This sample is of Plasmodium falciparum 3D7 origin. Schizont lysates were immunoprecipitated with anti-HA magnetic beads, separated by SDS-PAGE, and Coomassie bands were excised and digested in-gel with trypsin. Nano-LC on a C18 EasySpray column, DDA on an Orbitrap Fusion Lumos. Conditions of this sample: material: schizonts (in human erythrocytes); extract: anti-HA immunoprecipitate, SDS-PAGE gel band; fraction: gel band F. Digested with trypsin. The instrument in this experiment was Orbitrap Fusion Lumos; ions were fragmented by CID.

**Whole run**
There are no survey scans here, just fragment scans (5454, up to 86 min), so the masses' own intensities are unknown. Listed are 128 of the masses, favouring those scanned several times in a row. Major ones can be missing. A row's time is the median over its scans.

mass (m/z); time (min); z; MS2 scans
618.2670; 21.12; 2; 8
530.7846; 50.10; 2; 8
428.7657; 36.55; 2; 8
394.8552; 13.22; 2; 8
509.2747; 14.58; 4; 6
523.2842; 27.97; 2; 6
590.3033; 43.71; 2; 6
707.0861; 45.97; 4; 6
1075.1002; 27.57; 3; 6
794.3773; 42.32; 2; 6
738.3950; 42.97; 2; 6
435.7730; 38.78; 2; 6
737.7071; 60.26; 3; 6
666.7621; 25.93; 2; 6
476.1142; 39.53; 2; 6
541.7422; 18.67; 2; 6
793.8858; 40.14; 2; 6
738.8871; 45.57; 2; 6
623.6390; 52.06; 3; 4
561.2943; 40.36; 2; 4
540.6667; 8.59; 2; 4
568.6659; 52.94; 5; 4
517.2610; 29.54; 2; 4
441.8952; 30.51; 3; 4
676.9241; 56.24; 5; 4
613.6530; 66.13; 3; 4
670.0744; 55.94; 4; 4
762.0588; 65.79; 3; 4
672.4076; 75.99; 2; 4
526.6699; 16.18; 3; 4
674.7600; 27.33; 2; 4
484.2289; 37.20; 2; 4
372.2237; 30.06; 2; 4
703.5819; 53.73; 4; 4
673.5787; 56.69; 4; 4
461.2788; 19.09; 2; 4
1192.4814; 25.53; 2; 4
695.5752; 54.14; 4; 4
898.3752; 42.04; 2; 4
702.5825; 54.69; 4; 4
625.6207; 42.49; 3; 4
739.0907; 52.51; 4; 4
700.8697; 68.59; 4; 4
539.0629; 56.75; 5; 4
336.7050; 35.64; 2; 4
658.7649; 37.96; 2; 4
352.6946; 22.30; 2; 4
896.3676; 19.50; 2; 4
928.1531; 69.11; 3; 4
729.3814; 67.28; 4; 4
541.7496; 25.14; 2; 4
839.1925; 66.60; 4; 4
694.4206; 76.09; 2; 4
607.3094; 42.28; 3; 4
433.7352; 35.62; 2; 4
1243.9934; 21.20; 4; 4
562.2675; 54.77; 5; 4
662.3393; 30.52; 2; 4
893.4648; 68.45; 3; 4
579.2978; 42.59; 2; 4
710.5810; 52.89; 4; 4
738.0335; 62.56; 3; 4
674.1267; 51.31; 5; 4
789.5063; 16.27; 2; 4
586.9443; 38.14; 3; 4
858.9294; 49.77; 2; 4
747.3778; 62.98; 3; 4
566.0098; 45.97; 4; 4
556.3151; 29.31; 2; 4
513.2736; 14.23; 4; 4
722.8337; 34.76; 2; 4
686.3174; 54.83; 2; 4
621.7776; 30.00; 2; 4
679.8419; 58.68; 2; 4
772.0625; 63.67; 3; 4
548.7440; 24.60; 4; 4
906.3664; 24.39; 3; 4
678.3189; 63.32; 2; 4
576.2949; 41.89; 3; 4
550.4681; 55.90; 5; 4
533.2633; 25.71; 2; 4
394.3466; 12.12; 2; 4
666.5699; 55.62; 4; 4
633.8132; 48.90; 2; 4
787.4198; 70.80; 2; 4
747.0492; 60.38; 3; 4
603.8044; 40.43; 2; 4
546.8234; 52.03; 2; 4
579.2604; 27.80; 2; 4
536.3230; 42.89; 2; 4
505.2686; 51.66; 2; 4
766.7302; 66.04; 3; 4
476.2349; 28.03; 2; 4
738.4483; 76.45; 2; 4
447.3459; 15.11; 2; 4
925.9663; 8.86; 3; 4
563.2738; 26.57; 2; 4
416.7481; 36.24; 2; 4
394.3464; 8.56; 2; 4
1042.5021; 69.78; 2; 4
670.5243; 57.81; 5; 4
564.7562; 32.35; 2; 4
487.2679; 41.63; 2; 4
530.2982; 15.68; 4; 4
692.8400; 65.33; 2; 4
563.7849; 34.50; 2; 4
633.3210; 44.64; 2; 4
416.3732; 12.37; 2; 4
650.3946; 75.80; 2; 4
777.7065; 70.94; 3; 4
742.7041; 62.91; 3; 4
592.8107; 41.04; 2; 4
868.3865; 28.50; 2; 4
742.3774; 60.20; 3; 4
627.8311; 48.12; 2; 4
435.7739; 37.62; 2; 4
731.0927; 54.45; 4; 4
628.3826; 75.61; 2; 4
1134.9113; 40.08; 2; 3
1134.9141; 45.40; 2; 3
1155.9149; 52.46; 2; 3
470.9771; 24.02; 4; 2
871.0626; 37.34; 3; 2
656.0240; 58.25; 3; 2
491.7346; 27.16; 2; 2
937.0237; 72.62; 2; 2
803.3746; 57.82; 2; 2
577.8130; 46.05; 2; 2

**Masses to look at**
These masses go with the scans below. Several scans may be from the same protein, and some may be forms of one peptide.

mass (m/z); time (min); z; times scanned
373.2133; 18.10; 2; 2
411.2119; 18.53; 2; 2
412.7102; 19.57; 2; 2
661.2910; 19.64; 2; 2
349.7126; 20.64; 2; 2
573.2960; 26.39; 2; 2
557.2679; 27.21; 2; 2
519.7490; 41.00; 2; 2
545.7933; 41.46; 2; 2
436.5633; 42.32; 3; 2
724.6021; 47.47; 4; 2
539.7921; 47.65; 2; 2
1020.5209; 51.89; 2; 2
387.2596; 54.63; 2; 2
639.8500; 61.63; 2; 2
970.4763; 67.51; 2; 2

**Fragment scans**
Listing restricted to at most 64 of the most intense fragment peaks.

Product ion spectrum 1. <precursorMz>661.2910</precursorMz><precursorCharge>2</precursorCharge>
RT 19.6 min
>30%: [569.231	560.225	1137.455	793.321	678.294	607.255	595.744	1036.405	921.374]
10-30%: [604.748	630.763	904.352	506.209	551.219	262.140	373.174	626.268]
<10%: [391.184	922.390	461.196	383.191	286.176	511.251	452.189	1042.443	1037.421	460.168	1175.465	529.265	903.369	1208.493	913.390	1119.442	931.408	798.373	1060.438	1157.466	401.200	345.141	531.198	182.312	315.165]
Peaks accounted for:
ion	m/z
y2 +DK	262.140
y3 +E	391.184
y4 +D	506.209
y5 +T	607.255
y6 +A	678.294
y7 +D	793.321
y8 +Q	921.374
y8^2+	461.196
y9 +D	1036.405
y10 +T	1137.455
y10^2+	569.231
y11 +A	1208.493
y11^2+	604.748
b3 +LAT	286.176
b4 +D	401.200
b5 +Q	529.265
b9	931.408
b10 +E	1060.438
b11 +D	1175.465
y3-18	373.174
y8-18	903.369
y8-17	904.352
y8-18^2+	452.189
y10-18	1119.442
y10-18^2+	560.225
y11-18^2+	595.744
b4-18	383.191
b5-18	511.251
b6-18	626.268
b8-18	798.373
b9-18	913.390
b10-18	1042.443
b11-18	1157.466
int(TDQ)	345.141
int(TDQD)	460.168
Candidates, best first:
1. LATDQDATDEDK (high)
From: ABC transporter E family member 1, putative (PF3D7_1368200, Q8I6Z4)

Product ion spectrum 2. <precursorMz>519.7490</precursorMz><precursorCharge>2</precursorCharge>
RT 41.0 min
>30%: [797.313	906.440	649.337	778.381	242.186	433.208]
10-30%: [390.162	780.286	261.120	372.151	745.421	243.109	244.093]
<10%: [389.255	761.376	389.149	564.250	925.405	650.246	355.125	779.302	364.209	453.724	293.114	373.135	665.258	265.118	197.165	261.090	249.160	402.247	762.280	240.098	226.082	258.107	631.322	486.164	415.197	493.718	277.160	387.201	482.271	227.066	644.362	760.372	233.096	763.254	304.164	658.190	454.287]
Peaks accounted for:
ion	m/z
y2 +QN	261.120
y3 +E	390.162
y5 +EM	650.246
y6 +F	797.313
y7 +K	925.405
b2 +IK	242.186
b3 +F	389.255
b5 +EM	649.337
b6 +E	778.381
b7 +Q	906.440
b7^2+	453.724
y2-18	243.109
y2-17	244.093
y3-18	372.151
y3-17	373.135
y6-18	779.302
y6-17	780.286
b5-18	631.322
b6-18	760.372
int(EM-28)	233.096
int(EQ-18)	240.098
int(EQ)	258.107
int(EM)	261.090
int(MEQ)	389.149
Candidates, best first:
1. IKFEMEQN (high)
From: Keratin, type I cytoskeletal 9 (KRT9, P35527, Homo sapiens) (or a close relative), a common contaminant

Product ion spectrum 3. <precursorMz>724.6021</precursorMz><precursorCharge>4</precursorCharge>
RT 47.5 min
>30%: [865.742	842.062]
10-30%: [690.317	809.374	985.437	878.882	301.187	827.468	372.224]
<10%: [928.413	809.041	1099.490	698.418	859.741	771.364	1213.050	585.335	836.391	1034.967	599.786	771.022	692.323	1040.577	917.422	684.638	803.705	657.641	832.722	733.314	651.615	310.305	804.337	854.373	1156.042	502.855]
Peaks accounted for:
ion	m/z
y3 +PGK	301.187
y4 +A	372.224
y6 +NV	585.335
y7 +I	698.418
y8 +E	827.468
y10 +NV	1040.577
b10^2+	599.786
b12^2+ +GQ	692.323
b16^2+	878.882
b17^2+ +V	928.413
b18^2+ +N	985.437
b19^2+ +V	1034.967
b19^3+	690.317
b20^2+ +E	1099.490
b21^2+ +I	1156.042
b21^3+	771.022
b22^2+ +N	1213.050
b22^3+	809.041
b23^3+ +V	842.062
b24^3+ +A	865.742
b22^3+ isotope	809.374
Candidates, best first:
1. NHKEEMSQLTGQNSGDVNVEINVAPGK (fairly high)
From: Keratin, type I cytoskeletal 9 (KRT9, P35527, Homo sapiens) (or a close relative), a common contaminant

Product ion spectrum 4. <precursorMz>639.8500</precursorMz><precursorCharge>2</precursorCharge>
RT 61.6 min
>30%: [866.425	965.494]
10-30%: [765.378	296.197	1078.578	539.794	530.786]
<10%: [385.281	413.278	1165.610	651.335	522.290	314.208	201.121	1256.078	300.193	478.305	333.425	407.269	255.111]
Peaks accounted for:
ion	m/z
y3 +FLK	407.269
y4 +D	522.290
y5 +E	651.335
y6 +N	765.378
y7 +T	866.425
y8 +V	965.494
y9 +I	1078.578
y9^2+	539.794
y10 +S	1165.610
b2 +IS	201.121
b3 +I	314.208
b4 +V	413.278
y9-18^2+	530.786
b3-18	296.197
a4	385.281
int(SIV)	300.193
Candidates, best first:
1. ISIVTNEDFLK (high)
From: MSP7-like protein (PF3D7_1334500, Q8IDY3)

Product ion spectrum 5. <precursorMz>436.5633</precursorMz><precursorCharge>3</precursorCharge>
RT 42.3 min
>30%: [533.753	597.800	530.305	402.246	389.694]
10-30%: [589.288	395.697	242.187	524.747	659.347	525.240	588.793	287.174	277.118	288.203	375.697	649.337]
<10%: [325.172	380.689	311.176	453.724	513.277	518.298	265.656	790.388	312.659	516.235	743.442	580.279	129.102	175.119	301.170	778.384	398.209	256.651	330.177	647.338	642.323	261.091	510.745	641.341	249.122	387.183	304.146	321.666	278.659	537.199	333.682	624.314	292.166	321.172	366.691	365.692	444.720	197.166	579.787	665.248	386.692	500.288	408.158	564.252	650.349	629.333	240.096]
Against scan 2, the neutral mass is about 269.18 Da heavier. Shared peaks include that scan's b2, b5, b6 and b7^2+. Shifted by that mass: scan 2's y2 to 530.305 (y4 here), y3 to 659.347 (y5 here).
Peaks accounted for:
ion	m/z
y1 +R	175.119
y2 +L	288.203
y3 +N	402.246
y4 +Q	530.305
y4^2+	265.656
y5 +E	659.347
y5^2+	330.177
y6 +M	790.388
y6^2+	395.697
y8^2+ +FE	533.753
y9^2+ +K	597.800
b2 +IK	242.187
b4 +FE	518.298
b5 +M	649.337
b5^2+	325.172
b6 +E	778.384
b6^2+	389.694
b7^2+ +Q	453.724
b8^2+ +N	510.745
y4-17	513.277
y5-18	641.341
y5-17	642.323
y5-18^2+	321.172
y5-17^2+	321.666
y6-18^2+	386.692
y6-17^2+	387.183
y8-18^2+	524.747
y8-17^2+	525.240
y9-18^2+	588.793
y9-17^2+	589.288
b4-18	500.288
b6-18^2+	380.689
b7-18^2+	444.720
int(FE-28)	249.122
int(EM)	261.091
int(FE)	277.118
int(FEM)	408.158
int(FEME)	537.199
Candidates, best first:
1. IKFEMEQNLR (high)
From: Keratin, type I cytoskeletal 9 (KRT9, P35527, Homo sapiens) (or a close relative), a common contaminant

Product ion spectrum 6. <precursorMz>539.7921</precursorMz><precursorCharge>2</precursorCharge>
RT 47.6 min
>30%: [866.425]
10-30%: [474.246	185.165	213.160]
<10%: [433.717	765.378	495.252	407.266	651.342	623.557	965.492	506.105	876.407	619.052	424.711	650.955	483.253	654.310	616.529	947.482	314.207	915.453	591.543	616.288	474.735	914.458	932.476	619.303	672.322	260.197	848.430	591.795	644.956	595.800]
Relative to scan 4, this peptide measures about 200.12 Da lighter. Shared peaks include that scan's y3, y5, y6, y7 and y8. Shifted by that mass: scan 4's b4 to 213.160 (b2 here).
Peaks accounted for:
ion	m/z
y2 +LK	260.197
y3 +F	407.266
y5 +ED	651.342
y6 +N	765.378
y7 +T	866.425
y7^2+	433.717
y8 +V	965.492
y8^2+	483.253
b2 +IV	213.160
b3 +T	314.207
b6 +NED	672.322
b8 +FL	932.476
y7-18^2+	424.711
y8-18	947.482
y8-18^2+	474.246
y8-17^2+	474.735
b6-18	654.310
b8-18	914.458
b8-17	915.453
a2	185.165
Candidates, best first:
1. IVTNEDFLK (high)
From: MSP7-like protein (PF3D7_1334500, Q8IDY3)

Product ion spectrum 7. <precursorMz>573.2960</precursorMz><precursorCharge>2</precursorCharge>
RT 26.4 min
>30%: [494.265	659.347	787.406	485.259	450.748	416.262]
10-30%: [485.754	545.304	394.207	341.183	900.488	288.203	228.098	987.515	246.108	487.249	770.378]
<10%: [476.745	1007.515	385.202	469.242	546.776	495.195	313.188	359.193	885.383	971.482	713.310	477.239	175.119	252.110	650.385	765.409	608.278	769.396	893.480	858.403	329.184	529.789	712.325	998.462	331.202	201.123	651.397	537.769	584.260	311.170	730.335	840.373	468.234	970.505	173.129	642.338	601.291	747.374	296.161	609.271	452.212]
Peaks accounted for:
ion	m/z
y5	650.385
y6 +D	765.409
y7 +Q	893.480
y8 +N	1007.515
b2 +HN	252.110
b4 +QD	495.195
b5 +L	608.278
b7 +YN	885.383
b8 +I	998.462
Candidates, best first:
1. HNQDLYNIK picked at isotope +1 (fairly high)
From: MSP7-like protein (PF3D7_1334500, Q8IDY3)

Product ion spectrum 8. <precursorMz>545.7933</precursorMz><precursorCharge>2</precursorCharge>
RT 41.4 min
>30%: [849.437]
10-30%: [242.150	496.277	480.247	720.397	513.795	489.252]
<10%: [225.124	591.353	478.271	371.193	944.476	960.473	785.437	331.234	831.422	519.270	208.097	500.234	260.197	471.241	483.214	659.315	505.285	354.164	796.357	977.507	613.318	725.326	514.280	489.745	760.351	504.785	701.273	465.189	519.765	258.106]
Peaks accounted for:
ion	m/z
y2 +LK	260.197
y3 +A	331.234
y4 +M[+15.9949]	478.271
y5 +L	591.353
y6 +E	720.397
y7 +E	849.437
y8^2+ +Q	489.252
b2 +LQ	242.150
b3 +E	371.193
b4 +E	500.234
b5 +L	613.318
b6 +M[+15.9949]	760.351
b8 +AL	944.476
y7-64	785.437
y7-18	831.422
y8-17	960.473
y8-18^2+	480.247
b2-17	225.124
b3-17	354.164
p-64^2+	513.795
int(QE)	258.106
Candidates, best first:
1. LQEELM[+15.9949]ALK (high)
From: Keratin, type I cytoskeletal 9 (KRT9, P35527, Homo sapiens) (or a close relative), a common contaminant

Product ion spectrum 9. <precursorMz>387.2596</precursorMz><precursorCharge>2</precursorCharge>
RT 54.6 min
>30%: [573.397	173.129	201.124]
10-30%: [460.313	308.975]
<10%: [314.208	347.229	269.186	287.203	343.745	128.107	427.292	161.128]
Peaks accounted for:
ion	m/z
y3 +SIK	347.229
y4 +L	460.313
y5 +L	573.397
y5^2+	287.203
y6^2+ +L	343.745
b2 +SL	201.124
b3 +L	314.208
b4 +L	427.292
a2	173.129
Candidates, best first:
1. SLLLSIK (fairly high)
From: Keratin, type I cytoskeletal 9 (KRT9, P35527, Homo sapiens) (or a close relative), a common contaminant

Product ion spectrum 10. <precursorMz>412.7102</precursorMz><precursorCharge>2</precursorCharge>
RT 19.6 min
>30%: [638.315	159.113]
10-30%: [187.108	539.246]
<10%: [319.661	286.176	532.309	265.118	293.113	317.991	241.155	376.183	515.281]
Peaks accounted for:
ion	m/z
y3 +NDK	376.183
y4 +Y	539.246
y5 +V	638.315
y5^2+	319.661
b2 +SV	187.108
b3 +V	286.176
a2	159.113
Candidates, best first:
1. SVVYNDK (fairly high)
From: Uncharacterized protein (PF3D7_0113200, B9ZSJ1)

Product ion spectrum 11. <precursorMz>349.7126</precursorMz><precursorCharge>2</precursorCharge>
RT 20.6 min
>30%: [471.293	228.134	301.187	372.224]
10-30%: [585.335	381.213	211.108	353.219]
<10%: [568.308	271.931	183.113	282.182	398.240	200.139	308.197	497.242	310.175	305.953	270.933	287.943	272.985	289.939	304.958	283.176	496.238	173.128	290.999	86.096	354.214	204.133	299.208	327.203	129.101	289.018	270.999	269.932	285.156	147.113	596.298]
Compared with scan 3, this peptide measures about 2196.97 Da lighter. The peaks in common include scan 3's y3, y4 and y6.
Peaks accounted for:
ion	m/z
y1 +K	147.113
y2 +G	204.133
y3 +P	301.187
y4 +A	372.224
y5 +V	471.293
y6 +N	585.335
b2 +IN	228.134
b3 +V	327.203
b4 +A	398.240
y1-18	129.101
y3-18	283.176
y4-18	354.214
y6-17	568.308
b2-17	211.108
b3-17	310.175
b4-17	381.213
a2	200.139
a3	299.208
int(NVA)	285.156
immonium L/I	86.096
Candidates, best first:
1. INVAPGK (high)
From: Keratin, type I cytoskeletal 9 (KRT9, P35527, Homo sapiens) (or a close relative), a common contaminant

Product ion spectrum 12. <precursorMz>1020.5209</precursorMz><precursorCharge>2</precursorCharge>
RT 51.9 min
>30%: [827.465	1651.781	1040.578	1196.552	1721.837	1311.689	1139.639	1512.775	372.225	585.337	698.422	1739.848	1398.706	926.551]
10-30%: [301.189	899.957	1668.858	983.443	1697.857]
Relative to scan 3, the neutral mass is about 855.35 Da lighter. The peaks in common include scan 3's y3, y4, y6, y7, y8 and y10.
Peaks accounted for:
ion	m/z
y3 +PGK	301.189
y4 +A	372.225
y6 +NV	585.337
y7 +I	698.422
y8 +E	827.465
y10 +NV	1040.578
y11 +V	1139.639
y13 +GD	1311.689
y14 +S	1398.706
y15 +N	1512.775
y17 +GQ	1697.857
y18^2+ +T	899.957
b17	1739.848
b10-17	983.443
b12-17	1196.552
b16-17	1651.781
b17-18	1721.837
Candidates, best first:
1. QLTGQNSGDVNVEINVAPGK (high)
From: Keratin, type I cytoskeletal 9 (KRT9, P35527, Homo sapiens) (or a close relative), a common contaminant

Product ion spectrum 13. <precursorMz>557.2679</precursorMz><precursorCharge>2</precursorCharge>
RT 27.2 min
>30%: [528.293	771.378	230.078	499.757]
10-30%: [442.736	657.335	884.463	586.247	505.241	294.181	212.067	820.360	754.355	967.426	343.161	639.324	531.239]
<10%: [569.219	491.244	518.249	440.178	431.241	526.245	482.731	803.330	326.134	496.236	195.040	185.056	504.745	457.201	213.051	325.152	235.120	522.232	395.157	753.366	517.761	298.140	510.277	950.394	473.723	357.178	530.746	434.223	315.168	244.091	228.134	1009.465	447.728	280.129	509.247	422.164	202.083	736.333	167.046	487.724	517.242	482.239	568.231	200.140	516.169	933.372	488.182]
Peaks accounted for:
ion	m/z
y2 +FK	294.181
y3 +H	431.241
y4 +P	528.293
y5 +E	657.335
y6 +N	771.378
y7 +L	884.463
y7^2+	442.736
y8^2+ +N	499.757
b2 +DN	230.078
b3 +L	343.161
b4 +N	457.201
b5 +E	586.247
b7 +PH	820.360
b8 +F	967.426
y5-18	639.324
y6-18	753.366
y6-17	754.355
y7-17^2+	434.223
y8-17^2+	491.244
b2-18	212.067
b2-17	213.051
b3-18	325.152
b3-17	326.134
b4-17	440.178
b5-18	568.231
b5-17	569.219
b7-17	803.330
b8-17	950.394
a2	202.083
a3	315.168
int(NL-28)	200.140
int(NL)	228.134
int(PH)	235.120
int(NE)	244.091
int(LNE)	357.178
Candidates, best first:
1. DNLNEPHFK (high)
From: MSP7-like protein (PF3D7_1334500, Q8IDY3)

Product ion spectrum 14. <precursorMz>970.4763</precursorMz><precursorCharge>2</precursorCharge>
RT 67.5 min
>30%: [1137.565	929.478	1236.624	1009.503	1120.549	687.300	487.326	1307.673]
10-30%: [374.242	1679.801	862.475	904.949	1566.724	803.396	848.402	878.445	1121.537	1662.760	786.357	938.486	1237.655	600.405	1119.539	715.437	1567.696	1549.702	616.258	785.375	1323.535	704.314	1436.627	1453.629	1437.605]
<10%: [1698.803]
Peaks accounted for:
ion	m/z
y3 +INK	374.242
y4 +L	487.326
y5 +L	600.405
y6 +D	715.437
y7 +M[+15.9949]	862.475
y8 +M[+15.9949]	1009.503
y9 +Q	1137.565
y10 +V	1236.624
y11 +A	1307.673
y14 +FDE	1698.803
b6	704.314
b7 +V	803.396
b12	1453.629
b13 +L	1566.724
b14 +I	1679.801
y9-18	1119.539
y9-17	1120.549
b5-17	616.258
b6-17	687.300
b7-18	785.375
b7-17	786.357
b11-17	1323.535
b12-17	1436.627
b13-17	1549.702
b14-17	1662.760
p-64^2+	938.486
Candidates, best first:
1. QLFDEAVQM[+15.9949]M[+15.9949]DLLINK (high)
From: MSP7-like protein (PF3D7_1334500, Q8IDY3)

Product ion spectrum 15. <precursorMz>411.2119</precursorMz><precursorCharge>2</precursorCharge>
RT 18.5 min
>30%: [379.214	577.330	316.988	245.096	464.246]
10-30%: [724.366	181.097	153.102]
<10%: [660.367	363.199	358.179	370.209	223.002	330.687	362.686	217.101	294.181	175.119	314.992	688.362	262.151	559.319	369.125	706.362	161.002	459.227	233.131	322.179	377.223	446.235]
Peaks accounted for:
ion	m/z
y1 +R	175.119
y2 +S	262.151
y3 +T	363.199
y4 +T	464.246
y5 +I	577.330
y6 +M[+15.9949]	724.366
y6^2+	362.686
b2 +PM[+15.9949]	245.096
b3 +I	358.179
b4 +T	459.227
y4-18	446.235
y5-18	559.319
y6-64	660.367
y6-18	706.362
y6-64^2+	330.687
b2-64	181.097
b3-64	294.181
a2	217.101
p-64^2+	379.214
Candidates, best first:
1. PM[+15.9949]ITTSR (high)
From: MSP7-like protein (PF3D7_1334500, Q8IDY3)

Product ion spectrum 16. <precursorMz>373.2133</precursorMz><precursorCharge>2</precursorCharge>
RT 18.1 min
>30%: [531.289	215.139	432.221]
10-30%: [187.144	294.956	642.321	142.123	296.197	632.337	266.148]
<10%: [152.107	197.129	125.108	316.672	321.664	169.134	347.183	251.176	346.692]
Peaks accounted for:
ion	m/z
y4	432.221
y5 +V	531.289
y5^2+	266.148
y6 +T	632.337
y6^2+	316.672
b2 +LT	215.139
b2-18	197.129
b3-18	296.197
a2	187.144
Candidates, best first:
1. LTVGNNK (fairly high)
From: Keratin, type I cytoskeletal 9 (KRT9, P35527, Homo sapiens) (or a close relative), a common contaminant

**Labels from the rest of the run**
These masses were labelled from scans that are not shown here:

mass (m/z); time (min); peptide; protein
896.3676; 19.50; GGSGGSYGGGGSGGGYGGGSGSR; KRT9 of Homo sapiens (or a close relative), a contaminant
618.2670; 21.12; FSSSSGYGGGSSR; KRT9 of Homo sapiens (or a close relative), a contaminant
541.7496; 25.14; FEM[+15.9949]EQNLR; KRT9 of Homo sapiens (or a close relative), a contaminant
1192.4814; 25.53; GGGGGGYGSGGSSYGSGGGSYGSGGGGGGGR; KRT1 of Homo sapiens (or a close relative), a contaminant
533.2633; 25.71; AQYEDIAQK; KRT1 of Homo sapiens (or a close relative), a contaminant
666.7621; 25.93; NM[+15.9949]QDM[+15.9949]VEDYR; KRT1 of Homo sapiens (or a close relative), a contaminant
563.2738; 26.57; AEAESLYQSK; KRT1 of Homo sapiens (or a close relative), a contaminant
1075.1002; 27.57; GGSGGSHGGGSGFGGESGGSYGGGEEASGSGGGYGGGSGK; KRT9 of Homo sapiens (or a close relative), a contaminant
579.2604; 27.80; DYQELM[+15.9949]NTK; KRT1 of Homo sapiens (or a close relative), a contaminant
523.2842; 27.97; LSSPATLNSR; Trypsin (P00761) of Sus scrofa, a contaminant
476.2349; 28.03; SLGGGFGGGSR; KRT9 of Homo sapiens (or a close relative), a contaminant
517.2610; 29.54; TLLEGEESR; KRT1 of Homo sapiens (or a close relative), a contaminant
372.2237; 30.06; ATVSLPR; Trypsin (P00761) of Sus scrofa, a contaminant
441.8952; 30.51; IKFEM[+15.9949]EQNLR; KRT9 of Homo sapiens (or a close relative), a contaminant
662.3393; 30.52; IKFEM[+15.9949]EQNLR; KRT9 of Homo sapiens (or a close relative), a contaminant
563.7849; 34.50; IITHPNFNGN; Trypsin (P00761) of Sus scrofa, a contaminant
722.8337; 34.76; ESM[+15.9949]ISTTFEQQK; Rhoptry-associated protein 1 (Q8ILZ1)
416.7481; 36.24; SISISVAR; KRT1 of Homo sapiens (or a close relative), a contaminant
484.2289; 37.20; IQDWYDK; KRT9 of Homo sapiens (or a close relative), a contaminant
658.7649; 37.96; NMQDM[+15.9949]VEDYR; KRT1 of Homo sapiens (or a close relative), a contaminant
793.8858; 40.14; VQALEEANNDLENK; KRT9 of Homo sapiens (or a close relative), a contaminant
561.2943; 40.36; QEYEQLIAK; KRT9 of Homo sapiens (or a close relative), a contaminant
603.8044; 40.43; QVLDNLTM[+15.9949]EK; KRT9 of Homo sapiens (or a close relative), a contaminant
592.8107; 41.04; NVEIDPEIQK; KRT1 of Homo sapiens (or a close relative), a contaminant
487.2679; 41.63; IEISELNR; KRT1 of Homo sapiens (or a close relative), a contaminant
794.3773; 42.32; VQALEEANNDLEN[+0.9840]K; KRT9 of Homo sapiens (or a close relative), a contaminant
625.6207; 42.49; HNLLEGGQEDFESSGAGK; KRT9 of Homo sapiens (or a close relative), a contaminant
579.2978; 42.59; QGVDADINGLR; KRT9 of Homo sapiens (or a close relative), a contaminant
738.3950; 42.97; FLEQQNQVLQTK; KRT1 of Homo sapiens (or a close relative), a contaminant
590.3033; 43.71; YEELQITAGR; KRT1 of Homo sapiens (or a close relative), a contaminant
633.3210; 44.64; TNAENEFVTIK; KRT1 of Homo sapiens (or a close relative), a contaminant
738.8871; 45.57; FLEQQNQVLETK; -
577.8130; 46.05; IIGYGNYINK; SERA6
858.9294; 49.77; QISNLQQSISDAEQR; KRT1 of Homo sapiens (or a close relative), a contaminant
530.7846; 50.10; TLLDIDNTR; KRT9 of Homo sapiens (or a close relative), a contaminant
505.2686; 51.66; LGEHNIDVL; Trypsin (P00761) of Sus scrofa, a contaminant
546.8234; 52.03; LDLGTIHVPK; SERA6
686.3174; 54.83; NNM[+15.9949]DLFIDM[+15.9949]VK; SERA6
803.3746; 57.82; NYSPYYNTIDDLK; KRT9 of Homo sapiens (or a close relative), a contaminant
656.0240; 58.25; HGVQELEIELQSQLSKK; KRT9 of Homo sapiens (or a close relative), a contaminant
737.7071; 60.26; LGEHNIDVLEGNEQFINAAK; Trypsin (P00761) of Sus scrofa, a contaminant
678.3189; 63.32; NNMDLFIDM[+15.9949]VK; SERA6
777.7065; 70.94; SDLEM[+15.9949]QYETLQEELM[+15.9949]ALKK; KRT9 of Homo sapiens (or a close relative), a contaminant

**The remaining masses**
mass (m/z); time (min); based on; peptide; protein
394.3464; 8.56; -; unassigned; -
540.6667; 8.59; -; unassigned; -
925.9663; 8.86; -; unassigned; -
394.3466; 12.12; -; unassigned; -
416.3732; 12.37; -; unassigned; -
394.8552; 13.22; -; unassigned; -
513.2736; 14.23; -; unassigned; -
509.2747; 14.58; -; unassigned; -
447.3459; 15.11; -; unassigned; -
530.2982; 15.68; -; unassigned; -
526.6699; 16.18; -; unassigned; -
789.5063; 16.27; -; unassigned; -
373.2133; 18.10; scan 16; LTVGNNK; KRT9 of Homo sapiens (or a close relative), a contaminant
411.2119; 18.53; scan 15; PM[+15.9949]ITTSR; MSP7-like protein (Q8IDY3)
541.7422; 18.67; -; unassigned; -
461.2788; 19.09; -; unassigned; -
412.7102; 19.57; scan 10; SVVYNDK; Uncharacterized protein (B9ZSJ1)
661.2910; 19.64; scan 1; LATDQDATDEDK; ABC transporter E family member 1, putative (Q8I6Z4)
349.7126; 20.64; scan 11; INVAPGK; KRT9 of Homo sapiens (or a close relative), a contaminant
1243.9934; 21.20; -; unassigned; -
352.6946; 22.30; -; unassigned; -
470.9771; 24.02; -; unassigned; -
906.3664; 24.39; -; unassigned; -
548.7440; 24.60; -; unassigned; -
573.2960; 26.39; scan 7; HNQDLYNIK picked at isotope +1; MSP7-like protein (Q8IDY3)
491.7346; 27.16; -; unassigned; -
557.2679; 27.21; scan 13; DNLNEPHFK; MSP7-like protein (Q8IDY3)
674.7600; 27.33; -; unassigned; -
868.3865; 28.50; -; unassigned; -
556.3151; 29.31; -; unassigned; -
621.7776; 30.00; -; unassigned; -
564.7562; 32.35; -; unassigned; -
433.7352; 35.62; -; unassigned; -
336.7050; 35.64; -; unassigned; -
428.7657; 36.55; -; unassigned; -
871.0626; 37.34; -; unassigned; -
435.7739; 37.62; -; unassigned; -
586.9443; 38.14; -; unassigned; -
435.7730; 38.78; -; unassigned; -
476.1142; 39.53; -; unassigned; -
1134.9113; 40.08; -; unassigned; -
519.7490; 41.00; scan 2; IKFEMEQN; KRT9 of Homo sapiens (or a close relative), a contaminant
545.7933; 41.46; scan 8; LQEELM[+15.9949]ALK; KRT9 of Homo sapiens (or a close relative), a contaminant
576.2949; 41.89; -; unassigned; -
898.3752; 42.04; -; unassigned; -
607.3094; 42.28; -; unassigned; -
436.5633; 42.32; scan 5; IKFEMEQNLR; KRT9 of Homo sapiens (or a close relative), a contaminant
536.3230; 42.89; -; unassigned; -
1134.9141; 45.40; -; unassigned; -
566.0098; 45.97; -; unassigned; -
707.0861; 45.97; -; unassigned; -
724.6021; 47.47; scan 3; NHKEEMSQLTGQNSGDVNVEINVAPGK; KRT9 of Homo sapiens (or a close relative), a contaminant
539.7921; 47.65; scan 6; IVTNEDFLK; MSP7-like protein (Q8IDY3)
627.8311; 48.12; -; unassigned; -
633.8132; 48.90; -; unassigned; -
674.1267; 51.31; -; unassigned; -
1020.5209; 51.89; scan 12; QLTGQNSGDVNVEINVAPGK; KRT9 of Homo sapiens (or a close relative), a contaminant
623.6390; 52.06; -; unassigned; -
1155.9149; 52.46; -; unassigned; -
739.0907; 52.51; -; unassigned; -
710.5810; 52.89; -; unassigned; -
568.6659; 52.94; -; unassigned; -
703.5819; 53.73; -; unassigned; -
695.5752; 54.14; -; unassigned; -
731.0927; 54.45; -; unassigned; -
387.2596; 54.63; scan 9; SLLLSIK; KRT9 of Homo sapiens (or a close relative), a contaminant
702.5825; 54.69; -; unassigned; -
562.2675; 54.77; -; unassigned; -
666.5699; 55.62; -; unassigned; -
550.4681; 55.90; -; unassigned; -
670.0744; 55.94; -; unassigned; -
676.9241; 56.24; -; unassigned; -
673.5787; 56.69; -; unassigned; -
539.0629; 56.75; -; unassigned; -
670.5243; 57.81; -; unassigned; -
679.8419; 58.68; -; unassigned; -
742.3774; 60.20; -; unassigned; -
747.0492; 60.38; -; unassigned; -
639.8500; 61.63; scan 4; ISIVTNEDFLK; MSP7-like protein (Q8IDY3)
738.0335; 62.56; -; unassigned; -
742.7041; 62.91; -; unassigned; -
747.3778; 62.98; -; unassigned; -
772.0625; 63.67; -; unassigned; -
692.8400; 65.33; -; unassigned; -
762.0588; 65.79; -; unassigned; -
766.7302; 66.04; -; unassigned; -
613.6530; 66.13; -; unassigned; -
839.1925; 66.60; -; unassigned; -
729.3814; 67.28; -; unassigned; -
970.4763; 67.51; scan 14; QLFDEAVQM[+15.9949]M[+15.9949]DLLINK; MSP7-like protein (Q8IDY3)
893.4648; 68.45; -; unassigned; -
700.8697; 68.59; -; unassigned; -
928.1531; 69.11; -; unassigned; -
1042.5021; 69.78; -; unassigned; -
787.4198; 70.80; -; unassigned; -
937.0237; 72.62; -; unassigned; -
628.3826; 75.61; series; likely a PEG-type polymer or detergent, one of a series 44.026 Da apart in neutral mass; -
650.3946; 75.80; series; likely a PEG-type polymer or detergent, one of a series 44.026 Da apart in neutral mass; -
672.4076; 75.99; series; likely a PEG-type polymer or detergent, one of a series 44.026 Da apart in neutral mass; -
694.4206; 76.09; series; likely a PEG-type polymer or detergent, one of a series 44.026 Da apart in neutral mass; -
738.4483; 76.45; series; likely a PEG-type polymer or detergent, one of a series 44.026 Da apart in neutral mass; -

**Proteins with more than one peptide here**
- Scans 2, 3, 5, 8, 9, 11, 12 and 16: 8 peptides of Keratin, type I cytoskeletal 9 (KRT9, P35527, Homo sapiens), a common contaminant. These scans cover residues 218-224, 241-250, 281-289, 291-317 and 438-444 of its 623 residues.
- Scans 4, 6, 7, 13, 14 and 15: 6 peptides of MSP7-like protein (PF3D7_1334500, Q8IDY3). These scans cover residues 205-213, 273-283, 435-443, 470-476 and 568-583 of its 593 residues.